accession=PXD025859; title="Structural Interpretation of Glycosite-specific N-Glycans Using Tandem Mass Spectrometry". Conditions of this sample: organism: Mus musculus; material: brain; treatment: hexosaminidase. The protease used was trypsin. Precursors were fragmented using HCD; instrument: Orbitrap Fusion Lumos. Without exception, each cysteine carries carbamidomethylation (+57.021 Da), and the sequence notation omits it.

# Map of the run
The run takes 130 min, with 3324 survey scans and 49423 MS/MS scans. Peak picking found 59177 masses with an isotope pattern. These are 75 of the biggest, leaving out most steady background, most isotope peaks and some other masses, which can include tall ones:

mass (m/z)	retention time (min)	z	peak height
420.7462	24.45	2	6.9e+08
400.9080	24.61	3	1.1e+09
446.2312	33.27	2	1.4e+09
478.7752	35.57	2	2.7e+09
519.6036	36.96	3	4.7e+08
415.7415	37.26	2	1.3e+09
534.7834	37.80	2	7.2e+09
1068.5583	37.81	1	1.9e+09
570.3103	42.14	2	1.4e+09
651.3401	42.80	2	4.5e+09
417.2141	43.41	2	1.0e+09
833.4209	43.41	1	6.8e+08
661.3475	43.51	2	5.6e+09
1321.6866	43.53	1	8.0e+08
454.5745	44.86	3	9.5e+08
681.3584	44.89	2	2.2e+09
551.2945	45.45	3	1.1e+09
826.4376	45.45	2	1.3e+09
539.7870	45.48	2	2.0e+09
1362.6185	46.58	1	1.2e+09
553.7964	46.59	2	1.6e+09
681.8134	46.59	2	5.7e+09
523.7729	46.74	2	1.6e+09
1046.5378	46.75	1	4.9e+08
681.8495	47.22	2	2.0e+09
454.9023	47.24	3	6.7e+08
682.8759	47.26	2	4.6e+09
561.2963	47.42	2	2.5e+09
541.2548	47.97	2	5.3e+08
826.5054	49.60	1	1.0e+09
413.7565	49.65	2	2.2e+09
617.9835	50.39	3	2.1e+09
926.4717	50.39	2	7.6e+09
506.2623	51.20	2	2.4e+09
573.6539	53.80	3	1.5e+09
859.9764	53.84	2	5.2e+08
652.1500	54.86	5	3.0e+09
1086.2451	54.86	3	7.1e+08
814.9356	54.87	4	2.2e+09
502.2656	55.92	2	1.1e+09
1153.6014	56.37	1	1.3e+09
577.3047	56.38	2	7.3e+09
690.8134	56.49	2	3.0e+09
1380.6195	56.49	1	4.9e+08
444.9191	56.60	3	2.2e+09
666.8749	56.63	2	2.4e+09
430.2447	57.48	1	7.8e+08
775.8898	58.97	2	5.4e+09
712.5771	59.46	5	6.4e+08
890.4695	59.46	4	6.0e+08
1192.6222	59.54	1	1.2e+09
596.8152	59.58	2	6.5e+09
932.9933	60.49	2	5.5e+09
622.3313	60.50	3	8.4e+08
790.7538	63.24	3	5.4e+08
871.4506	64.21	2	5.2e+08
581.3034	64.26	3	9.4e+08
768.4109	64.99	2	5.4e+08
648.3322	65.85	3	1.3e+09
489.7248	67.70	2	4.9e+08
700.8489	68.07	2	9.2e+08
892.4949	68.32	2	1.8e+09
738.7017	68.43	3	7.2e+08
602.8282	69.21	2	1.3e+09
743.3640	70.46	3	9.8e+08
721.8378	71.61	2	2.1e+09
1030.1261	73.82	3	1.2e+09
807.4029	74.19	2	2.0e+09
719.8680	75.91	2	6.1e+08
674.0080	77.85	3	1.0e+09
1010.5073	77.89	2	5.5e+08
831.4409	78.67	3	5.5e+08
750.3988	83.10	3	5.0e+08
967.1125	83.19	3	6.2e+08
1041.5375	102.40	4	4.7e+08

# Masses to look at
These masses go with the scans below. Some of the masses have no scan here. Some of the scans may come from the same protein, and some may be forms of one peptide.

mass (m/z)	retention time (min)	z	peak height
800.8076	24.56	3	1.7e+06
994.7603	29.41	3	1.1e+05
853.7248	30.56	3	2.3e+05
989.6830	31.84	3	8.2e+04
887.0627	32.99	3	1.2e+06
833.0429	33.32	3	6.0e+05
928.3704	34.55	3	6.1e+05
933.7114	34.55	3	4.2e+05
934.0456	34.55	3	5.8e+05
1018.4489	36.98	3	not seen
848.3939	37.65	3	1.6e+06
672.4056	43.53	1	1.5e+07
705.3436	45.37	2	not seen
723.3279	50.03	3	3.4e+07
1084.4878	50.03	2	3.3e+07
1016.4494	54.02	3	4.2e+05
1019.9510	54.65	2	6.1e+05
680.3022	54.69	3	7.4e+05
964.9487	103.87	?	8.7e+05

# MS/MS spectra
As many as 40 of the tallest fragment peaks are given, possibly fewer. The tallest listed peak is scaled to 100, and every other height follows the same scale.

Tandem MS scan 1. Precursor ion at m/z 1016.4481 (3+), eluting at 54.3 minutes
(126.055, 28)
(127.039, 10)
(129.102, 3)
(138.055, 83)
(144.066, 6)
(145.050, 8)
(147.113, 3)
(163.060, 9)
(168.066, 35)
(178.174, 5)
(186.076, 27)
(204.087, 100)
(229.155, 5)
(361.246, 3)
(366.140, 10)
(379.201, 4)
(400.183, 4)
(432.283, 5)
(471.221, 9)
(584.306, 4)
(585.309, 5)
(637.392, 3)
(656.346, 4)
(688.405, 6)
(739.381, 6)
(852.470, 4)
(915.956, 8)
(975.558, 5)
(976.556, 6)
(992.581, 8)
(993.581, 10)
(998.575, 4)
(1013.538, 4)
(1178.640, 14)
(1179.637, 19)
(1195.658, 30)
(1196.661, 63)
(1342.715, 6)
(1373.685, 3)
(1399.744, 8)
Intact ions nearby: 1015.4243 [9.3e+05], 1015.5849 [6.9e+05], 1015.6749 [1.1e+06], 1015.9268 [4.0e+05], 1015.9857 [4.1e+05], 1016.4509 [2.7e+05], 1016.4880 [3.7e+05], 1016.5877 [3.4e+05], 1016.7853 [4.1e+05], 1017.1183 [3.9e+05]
Annotation: no assignments
Putative peptide: unknown

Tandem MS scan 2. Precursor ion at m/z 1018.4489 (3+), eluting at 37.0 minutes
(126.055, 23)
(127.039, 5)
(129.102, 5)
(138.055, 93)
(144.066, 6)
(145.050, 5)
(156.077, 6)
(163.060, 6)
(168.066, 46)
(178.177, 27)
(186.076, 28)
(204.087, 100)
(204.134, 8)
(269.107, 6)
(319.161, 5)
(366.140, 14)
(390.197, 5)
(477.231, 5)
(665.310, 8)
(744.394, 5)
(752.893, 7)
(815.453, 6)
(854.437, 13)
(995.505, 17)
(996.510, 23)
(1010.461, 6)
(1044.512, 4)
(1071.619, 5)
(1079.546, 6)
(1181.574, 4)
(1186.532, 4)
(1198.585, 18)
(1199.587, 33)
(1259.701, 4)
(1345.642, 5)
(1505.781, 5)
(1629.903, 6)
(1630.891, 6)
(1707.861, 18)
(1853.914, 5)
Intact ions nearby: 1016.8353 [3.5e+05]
Annotation: no assignments
Putative peptide: unknown

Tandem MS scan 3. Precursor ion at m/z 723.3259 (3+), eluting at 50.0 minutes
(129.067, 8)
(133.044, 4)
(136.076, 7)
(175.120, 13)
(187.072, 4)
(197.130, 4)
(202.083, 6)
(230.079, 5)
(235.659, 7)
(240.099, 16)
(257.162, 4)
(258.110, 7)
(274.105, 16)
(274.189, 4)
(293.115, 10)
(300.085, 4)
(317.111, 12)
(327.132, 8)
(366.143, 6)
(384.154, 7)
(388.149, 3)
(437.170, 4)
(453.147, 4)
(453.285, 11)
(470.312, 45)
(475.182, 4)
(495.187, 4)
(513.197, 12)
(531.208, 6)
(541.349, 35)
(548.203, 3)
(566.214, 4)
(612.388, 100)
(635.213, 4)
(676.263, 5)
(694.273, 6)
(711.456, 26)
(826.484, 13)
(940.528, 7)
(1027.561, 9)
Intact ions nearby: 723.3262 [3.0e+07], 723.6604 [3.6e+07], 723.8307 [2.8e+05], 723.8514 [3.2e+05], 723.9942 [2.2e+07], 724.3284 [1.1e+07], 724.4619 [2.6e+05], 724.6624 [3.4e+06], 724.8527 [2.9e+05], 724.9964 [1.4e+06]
Annotation: y1 +R = 175.120, y2 +V = 274.189, y4 +PV = 470.312, y4^2+ = 235.659, y5 +A = 541.349, y6 +A = 612.388, y7 +V = 711.456, y8 +D = 826.484, y9 +N = 940.528, y10 +S = 1027.561, b2 +EQ = 258.110, b5 +SGE = 531.208, b6 +Y = 694.273, y2-NH3 = 257.162, y4-NH3 = 453.285, b2-H2O = 240.099, b3-H2O = 327.132, b4-H2O = 384.154, b5-H2O = 513.197, b6-H2O = 676.263, GE internal = 187.072, PV internal = 197.130, SN internal = 202.083, ND internal = 230.079, SGE internal = 274.105, EY internal = 293.115, SND internal = 317.111, ASND internal = 388.149, SGEY internal = 437.170, YEC internal = 453.147, C(cam) immonium = 133.044, Y immonium = 136.076
Putative peptide: EQSGEYECSASNDVAAPVVR, probability 0.99

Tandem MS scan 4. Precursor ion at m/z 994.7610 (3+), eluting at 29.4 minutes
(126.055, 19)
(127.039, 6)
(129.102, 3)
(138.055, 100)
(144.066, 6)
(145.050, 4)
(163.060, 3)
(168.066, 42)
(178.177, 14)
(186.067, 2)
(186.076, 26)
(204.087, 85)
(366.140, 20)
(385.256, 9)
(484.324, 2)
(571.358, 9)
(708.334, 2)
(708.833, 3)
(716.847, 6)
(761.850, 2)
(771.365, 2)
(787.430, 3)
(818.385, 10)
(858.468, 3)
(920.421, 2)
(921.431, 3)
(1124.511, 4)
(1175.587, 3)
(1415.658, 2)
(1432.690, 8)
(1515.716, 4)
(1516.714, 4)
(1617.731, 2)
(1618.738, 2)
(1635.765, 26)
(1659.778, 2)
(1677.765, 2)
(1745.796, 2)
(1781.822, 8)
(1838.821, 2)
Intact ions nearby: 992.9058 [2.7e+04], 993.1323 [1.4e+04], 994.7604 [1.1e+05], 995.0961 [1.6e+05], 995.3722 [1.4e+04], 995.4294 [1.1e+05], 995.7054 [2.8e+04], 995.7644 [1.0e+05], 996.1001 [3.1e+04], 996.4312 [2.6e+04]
Annotation: y3 +PLR = 385.256, y4 +V = 484.324, y5 +S = 571.358, y7 +TD = 787.430, y8 +A = 858.468, HexNAc fragment = 138.055, HexNAc fragment = 144.066, HexNAc-2H2O = 168.066, HexNAc-H2O = 186.076, HexNAc = 204.087, HexHexNAc = 366.140, Y0^2+ = 716.847, Y1^2+ = 818.385, Y0 = 1432.690, Y1 = 1635.765, Y1+Fuc = 1781.822
Putative peptide: GCKDNATDSVPLR, glycosylated (about 1550 Da of glycan, composition uncertain), probability 0.90

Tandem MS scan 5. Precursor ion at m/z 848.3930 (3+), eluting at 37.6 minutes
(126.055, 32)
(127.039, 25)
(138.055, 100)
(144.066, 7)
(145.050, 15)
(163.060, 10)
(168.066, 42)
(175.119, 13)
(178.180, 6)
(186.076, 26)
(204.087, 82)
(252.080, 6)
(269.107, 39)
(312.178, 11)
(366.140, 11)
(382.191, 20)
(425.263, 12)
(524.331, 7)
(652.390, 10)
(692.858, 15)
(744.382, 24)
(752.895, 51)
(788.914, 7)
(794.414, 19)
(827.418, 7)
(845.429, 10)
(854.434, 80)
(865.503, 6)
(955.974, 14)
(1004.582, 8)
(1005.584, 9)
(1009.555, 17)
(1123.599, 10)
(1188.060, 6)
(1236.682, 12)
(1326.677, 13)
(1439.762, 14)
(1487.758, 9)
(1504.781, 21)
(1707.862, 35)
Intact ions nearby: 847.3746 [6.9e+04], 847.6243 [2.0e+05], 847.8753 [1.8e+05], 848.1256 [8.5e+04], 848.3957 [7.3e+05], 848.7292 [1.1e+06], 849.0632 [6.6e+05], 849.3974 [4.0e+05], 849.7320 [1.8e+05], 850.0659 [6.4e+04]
Annotation: y1 +R = 175.119, y2 +H = 312.178, y3 +L = 425.263, y4 +V = 524.331, y5 +Q = 652.390, y7 +NV = 865.503, y9 +GS = 1009.555, y10 +N = 1123.599, y11 +I = 1236.682, b2 +MH = 269.107, b3 +I = 382.191, HexNAc fragment = 138.055, HexNAc fragment = 144.066, HexNAc-2H2O = 168.066, HexNAc-H2O = 186.076, HexNAc = 204.087, HexHexNAc = 366.140, Y0^2+ = 752.895, Y1^2+ = 854.434, Y2^2+ = 955.974, Y0 = 1504.781, Y1 = 1707.862
Putative peptide: MHIN(HexNAc2Hex3Fuc1)GSNVQVLHR, probability 0.90

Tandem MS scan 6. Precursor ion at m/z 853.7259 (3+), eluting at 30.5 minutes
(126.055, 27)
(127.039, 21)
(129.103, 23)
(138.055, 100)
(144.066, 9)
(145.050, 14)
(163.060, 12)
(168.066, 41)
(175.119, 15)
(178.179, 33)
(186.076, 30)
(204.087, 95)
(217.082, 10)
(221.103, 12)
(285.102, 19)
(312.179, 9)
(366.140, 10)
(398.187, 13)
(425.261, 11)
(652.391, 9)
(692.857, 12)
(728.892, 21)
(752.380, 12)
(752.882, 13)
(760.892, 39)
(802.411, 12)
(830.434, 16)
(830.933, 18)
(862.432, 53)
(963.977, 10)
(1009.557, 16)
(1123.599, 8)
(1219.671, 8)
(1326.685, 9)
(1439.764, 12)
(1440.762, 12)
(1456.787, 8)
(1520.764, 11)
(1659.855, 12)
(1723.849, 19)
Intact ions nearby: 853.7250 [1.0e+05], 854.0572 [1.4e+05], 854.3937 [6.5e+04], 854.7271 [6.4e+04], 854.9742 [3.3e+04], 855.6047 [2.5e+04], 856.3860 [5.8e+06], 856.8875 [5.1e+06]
Annotation: y1 +R = 175.119, y2 +H = 312.179, y3 +L = 425.261, y5 +QV = 652.391, y9 = 1009.557, y10 +N = 1123.599, b2 +M(ox)H = 285.102, b3 +I = 398.187, b2-CH4SO = 221.103, HexNAc fragment = 138.055, HexNAc fragment = 144.066, HexNAc-2H2O = 168.066, HexNAc-H2O = 186.076, HexNAc = 204.087, HexHexNAc = 366.140, Y0^2+ = 760.892, Y1^2+ = 862.432, Y2^2+ = 963.977, Y1 = 1723.849
Putative peptide: M(ox)HINGSNVQVLHR with an N-glycan of about 1038 Da, composition not settled, probability 0.90

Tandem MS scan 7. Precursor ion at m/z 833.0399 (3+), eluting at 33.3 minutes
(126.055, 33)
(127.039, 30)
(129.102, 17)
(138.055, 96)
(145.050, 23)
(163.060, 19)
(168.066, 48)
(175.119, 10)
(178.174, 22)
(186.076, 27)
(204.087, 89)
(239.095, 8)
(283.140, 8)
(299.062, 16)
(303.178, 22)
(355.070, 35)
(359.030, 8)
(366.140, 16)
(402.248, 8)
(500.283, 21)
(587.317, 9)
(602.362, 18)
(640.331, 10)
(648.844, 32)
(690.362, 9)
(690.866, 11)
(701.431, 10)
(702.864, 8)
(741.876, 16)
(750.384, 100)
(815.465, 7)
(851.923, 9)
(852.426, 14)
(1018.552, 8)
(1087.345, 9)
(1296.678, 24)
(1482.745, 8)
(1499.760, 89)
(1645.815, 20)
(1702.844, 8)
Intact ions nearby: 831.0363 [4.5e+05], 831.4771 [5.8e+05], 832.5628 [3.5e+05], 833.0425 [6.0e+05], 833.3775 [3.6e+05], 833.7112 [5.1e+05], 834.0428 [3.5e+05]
Annotation: y1 +R = 175.119, y2 +Q = 303.178, y3 +V = 402.248, y5 +TV = 602.362, y6 +V = 701.431, HexNAc fragment = 138.055, HexNAc-2H2O = 168.066, HexNAc-H2O = 186.076, HexNAc = 204.087, HexHexNAc = 366.140, Y0^2+ = 648.844, Y1^2+ = 750.384, Y2^2+ = 851.923, Y0 = 1296.678, Y1 = 1499.760, Y1+Fuc = 1645.815, Y2 = 1702.844, Y2^2+ isotope = 852.426
Putative peptide: WTGHN(HexNAc2Hex4Fuc1)VTVVQR, probability 0.90

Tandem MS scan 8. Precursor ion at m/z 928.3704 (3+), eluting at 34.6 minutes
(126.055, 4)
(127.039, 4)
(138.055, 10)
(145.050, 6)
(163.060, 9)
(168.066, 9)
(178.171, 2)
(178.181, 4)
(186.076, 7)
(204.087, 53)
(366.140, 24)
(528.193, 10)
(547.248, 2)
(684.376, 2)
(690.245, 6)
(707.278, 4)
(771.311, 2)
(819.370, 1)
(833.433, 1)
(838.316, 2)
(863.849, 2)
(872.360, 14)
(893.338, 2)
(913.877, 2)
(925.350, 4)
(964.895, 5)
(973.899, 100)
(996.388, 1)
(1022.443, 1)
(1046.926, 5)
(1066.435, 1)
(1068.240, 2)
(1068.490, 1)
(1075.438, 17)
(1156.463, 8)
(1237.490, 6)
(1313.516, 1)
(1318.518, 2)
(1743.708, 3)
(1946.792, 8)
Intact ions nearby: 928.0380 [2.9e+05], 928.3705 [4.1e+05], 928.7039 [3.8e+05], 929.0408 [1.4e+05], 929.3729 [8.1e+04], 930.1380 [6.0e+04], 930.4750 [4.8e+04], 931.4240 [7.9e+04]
Annotation: y5 = 547.248, y6 +C = 707.278, y7 +M = 838.316, y8 +S = 925.350, y9 +A = 996.388, b8 = 819.370, y6-NH3 = 690.245, HexNAc fragment = 138.055, HexNAc-2H2O = 168.066, HexNAc-H2O = 186.076, HexNAc = 204.087, HexHexNAc = 366.140, Hex2HexNAc = 528.193, Y3^3+ = 771.311, Y0^2+ = 872.360, Y1^2+ = 973.899, Y1+Fuc^2+ = 1046.926, Y2^2+ = 1075.438, Y3^2+ = 1156.463, Y4^2+ = 1237.490, Y5^2+ = 1318.518, Y0 = 1743.708, Y1 = 1946.792
Putative peptide: LTSCATN(HexNAc2Hex3Fuc1)ASMCGDEAR selected as M+1, probability 0.90

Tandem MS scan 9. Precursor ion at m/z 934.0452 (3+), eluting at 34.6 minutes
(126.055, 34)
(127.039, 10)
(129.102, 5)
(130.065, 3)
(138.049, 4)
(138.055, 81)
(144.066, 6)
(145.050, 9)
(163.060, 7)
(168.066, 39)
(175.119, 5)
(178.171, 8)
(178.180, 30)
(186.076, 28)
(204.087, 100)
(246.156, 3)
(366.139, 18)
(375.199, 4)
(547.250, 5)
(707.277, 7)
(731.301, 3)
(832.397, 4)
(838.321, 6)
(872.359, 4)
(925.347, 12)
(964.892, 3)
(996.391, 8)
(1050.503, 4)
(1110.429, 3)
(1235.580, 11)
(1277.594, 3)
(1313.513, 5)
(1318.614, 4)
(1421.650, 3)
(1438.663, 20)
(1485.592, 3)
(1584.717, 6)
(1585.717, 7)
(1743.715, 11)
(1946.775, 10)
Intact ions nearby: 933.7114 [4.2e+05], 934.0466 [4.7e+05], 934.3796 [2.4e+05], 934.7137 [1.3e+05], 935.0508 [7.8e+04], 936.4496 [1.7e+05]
Annotation: y1 +R = 175.119, y2 +A = 246.156, y3 +E = 375.199, y5 +GD = 547.250, y6 +C = 707.277, y7 +M = 838.321, y8 +S = 925.347, y9 +A = 996.391, y10 +N = 1110.429, b7-NH3 = 731.301, HexNAc fragment = 138.055, HexNAc fragment = 144.066, HexNAc-2H2O = 168.066, HexNAc-H2O = 186.076, HexNAc = 204.087, HexHexNAc = 366.139, Y0^2+ = 872.359, Y0 = 1743.715, Y1 = 1946.775
Putative peptide: LTSCATNASMCGDEAR carrying about 1054 Da of N-glycan of unsettled composition, taking the precursor as the M+2 isotope peak, probability 0.90

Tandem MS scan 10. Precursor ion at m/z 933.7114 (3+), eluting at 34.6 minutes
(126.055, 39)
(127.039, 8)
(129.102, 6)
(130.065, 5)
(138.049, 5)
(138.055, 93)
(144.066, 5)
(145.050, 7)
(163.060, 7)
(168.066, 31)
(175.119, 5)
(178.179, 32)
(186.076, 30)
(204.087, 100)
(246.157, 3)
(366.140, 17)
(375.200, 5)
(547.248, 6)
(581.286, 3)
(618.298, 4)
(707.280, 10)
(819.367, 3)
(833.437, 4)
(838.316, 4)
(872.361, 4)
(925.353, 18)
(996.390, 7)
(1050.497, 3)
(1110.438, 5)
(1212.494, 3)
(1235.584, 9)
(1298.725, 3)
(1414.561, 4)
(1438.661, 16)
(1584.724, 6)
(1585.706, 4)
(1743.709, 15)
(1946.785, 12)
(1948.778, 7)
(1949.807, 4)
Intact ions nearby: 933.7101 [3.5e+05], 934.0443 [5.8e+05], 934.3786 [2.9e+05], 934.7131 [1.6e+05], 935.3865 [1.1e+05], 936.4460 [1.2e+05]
Annotation: y1 +R = 175.119, y2 +A = 246.157, y3 +E = 375.200, y5 +GD = 547.248, y6 +C = 707.280, y7 +M = 838.316, y8 +S = 925.353, y9 +A = 996.390, y10 +N = 1110.438, b8 = 819.367, HexNAc fragment = 138.055, HexNAc fragment = 144.066, HexNAc-2H2O = 168.066, HexNAc-H2O = 186.076, HexNAc = 204.087, HexHexNAc = 366.140, Y0^2+ = 872.361, Y0 = 1743.709, Y1 = 1946.785
Putative peptide: LTSCATNASMCGDEAR with an N-glycan of about 1054 Da, composition not settled, taking the precursor as the M+1 isotope peak, probability 0.90

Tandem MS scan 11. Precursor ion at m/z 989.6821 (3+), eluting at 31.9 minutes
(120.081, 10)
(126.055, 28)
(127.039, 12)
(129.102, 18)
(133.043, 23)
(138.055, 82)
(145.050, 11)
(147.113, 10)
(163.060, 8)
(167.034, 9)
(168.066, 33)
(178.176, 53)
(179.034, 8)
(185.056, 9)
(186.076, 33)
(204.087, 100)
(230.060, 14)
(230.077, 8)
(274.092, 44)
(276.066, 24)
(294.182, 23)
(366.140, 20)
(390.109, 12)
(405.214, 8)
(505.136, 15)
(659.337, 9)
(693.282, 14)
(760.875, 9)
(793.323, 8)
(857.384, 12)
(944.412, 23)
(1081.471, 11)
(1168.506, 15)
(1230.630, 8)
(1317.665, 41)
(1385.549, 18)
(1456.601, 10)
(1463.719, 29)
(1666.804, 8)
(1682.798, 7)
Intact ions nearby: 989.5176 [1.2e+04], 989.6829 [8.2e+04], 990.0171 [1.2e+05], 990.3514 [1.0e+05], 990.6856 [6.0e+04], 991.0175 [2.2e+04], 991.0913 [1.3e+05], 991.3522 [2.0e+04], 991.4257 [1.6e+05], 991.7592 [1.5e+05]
Annotation: y1 +K = 147.113, y2 +F = 294.182, y7 = 857.384, y8 +S = 944.412, y9 +H = 1081.471, y10 +S = 1168.506, y12 +GC = 1385.549, y12^2+ = 693.282, y13 +A = 1456.601, y14^2+ +E = 793.323, b2 +CD = 276.066, b3 +N = 390.109, b4 +D = 505.136, y1-H2O = 129.102, y3-NH3 = 405.214, a1 = 133.043, F immonium = 120.081
Putative peptide: CDNDNDCGDNSDEAGCSHSCSSTQFK, probability 0.90

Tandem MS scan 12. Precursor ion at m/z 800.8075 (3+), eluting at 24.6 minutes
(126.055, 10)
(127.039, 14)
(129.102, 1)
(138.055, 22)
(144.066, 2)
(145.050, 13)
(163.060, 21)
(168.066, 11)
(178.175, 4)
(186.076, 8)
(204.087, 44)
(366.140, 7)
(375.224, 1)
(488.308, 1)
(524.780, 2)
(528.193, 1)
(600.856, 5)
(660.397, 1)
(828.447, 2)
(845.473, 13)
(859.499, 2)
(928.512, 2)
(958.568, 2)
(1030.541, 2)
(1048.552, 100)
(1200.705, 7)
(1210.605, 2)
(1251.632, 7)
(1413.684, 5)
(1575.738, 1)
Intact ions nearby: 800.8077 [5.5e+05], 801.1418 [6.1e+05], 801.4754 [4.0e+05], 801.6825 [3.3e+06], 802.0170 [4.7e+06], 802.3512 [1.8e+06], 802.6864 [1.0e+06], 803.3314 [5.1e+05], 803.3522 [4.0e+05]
Annotation: y10^2+ = 600.856, b11 = 1200.705, y1-H2O = 129.102
Putative peptide: IAVEDSVLLLFSLKNFIHTLK, probability 0.60; anything else, probability 0.40

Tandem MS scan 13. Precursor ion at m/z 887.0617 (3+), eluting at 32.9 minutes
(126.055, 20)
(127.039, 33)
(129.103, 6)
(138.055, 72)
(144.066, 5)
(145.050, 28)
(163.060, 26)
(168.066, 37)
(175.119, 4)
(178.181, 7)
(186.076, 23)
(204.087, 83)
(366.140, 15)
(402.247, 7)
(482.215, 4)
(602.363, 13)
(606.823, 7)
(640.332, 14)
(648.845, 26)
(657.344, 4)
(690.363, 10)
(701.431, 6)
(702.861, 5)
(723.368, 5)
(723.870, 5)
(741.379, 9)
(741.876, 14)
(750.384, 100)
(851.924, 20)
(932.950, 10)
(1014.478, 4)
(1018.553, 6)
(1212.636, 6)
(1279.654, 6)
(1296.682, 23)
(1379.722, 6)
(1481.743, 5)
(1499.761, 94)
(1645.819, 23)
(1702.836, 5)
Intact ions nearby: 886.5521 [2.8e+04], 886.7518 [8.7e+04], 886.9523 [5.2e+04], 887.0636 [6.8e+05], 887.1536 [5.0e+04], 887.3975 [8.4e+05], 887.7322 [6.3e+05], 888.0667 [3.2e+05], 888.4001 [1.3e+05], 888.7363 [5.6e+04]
Annotation: y1 +R = 175.119, y3 +VQ = 402.247, y5 +TV = 602.363, y6 +V = 701.431, b4 = 482.215, HexNAc fragment = 138.055, HexNAc fragment = 144.066, HexNAc-2H2O = 168.066, HexNAc-H2O = 186.076, HexNAc = 204.087, HexHexNAc = 366.140, Y0^2+ = 648.845, Y1^2+ = 750.384, Y2^2+ = 851.924, Y3^2+ = 932.950, Y0 = 1296.682, Y1 = 1499.761, Y1+Fuc = 1645.819, Y2 = 1702.836
Putative peptide: WTGHN(HexNAc2Hex5Fuc1)VTVVQR, probability 0.90

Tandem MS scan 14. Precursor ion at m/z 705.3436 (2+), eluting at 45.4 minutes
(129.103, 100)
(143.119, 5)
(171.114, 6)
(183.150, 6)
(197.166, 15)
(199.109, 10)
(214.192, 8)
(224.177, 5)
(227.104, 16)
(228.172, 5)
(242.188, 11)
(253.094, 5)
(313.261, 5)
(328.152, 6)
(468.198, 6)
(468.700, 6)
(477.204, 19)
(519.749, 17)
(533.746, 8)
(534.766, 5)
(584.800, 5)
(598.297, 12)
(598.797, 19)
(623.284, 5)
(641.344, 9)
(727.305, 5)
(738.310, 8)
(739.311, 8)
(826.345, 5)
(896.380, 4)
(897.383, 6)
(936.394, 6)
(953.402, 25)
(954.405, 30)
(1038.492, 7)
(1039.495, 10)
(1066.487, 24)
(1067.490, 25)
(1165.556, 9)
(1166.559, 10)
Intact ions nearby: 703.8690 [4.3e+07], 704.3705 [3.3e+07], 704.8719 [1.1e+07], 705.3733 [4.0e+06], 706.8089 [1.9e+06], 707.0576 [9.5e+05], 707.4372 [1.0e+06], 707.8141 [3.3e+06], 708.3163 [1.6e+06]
Annotation: y6 = 727.305, y9 +LQA = 1039.495, b2 +VA = 171.114, a2 = 143.119
Putative peptide: VAAELQAGTCYIN, probability 0.60; anything else, probability 0.40

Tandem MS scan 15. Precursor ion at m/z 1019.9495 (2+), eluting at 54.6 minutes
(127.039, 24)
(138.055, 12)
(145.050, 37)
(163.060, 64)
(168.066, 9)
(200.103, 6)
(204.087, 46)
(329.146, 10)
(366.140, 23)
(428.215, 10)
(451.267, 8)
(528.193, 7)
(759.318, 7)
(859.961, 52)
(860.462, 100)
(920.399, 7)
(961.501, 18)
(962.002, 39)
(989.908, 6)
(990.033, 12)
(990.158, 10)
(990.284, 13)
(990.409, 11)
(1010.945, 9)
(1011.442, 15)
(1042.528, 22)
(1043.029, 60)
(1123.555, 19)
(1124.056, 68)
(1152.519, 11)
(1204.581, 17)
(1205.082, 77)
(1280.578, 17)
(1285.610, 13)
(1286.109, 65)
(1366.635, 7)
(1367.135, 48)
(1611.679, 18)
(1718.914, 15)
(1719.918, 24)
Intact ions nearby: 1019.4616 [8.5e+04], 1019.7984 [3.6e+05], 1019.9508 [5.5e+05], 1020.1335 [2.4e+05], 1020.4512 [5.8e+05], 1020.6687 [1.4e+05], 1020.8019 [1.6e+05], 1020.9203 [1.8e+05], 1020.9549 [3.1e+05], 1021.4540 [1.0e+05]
Annotation: y3 +YLR = 451.267, y9 = 1152.519, y11 +GA = 1280.578, y14 +SDE = 1611.679, y16^2+ +EV = 920.399, b2 +AQ = 200.103, b3 +E = 329.146, b4 +V = 428.215, b7 +SDE = 759.318, p-H2O^2+ = 1010.945, p-NH3^2+ = 1011.442
Putative peptide: AQEVSDEGADQEEEAYLR, probability 0.90

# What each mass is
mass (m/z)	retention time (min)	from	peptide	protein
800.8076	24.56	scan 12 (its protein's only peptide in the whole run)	IAVEDSVLLLFSLKNFIHTLK (uncertain)	HEATR1, if the peptide is right (rests on one peptide)
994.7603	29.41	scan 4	GCKDNATDSVPLR with an N-glycan of about 1550 Da, composition not settled	Lrp1
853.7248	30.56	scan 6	M(ox)HINGSNVQVLHR carrying about 1038 Da of N-glycan of unsettled composition	Lrp1
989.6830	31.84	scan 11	CDNDNDCGDNSDEAGCSHSCSSTQFK	Lrp1
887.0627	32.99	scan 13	WTGHN(HexNAc2Hex5Fuc1)VTVVQR	Lrp1
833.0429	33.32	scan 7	WTGHN(HexNAc2Hex4Fuc1)VTVVQR	Lrp1
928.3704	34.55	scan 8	LTSCATN(HexNAc2Hex3Fuc1)ASMCGDEAR selected as M+1	Lrp1
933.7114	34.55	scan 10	LTSCATNASMCGDEAR, glycosylated (about 1054 Da of glycan, composition uncertain), taking the precursor as the M+1 isotope peak	Lrp1
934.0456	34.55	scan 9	LTSCATNASMCGDEAR carrying about 1054 Da of N-glycan of unsettled composition, taking the precursor as the M+2 isotope peak	Lrp1
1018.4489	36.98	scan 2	no label	-
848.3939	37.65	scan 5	MHIN(HexNAc2Hex3Fuc1)GSNVQVLHR	Lrp1
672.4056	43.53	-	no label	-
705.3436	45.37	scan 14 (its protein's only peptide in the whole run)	VAAELQAGTCYIN (uncertain)	Aldh9a1, if the peptide is right (rests on one peptide)
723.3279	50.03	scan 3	EQSGEYECSASNDVAAPVVR	Ntm
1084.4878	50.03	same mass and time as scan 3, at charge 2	EQSGEYECSASNDVAAPVVR	Ntm
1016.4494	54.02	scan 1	no label	-
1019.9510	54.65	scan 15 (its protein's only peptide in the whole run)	AQEVSDEGADQEEEAYLR	Diablo (rests on one peptide)
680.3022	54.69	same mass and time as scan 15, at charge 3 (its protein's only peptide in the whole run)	AQEVSDEGADQEEEAYLR	Diablo (rests on one peptide)
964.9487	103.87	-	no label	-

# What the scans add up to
- Scans 4, 5, 6, 7, 8, 9, 10, 11 and 13: 5 peptides of Prolow-density lipoprotein receptor-related protein 1 (Lrp1, Q91ZX7). These scans cover residues 997-1022, 1508-1518, 2124-2136, 3087-3099 and 3783-3798 of its 4545 residues.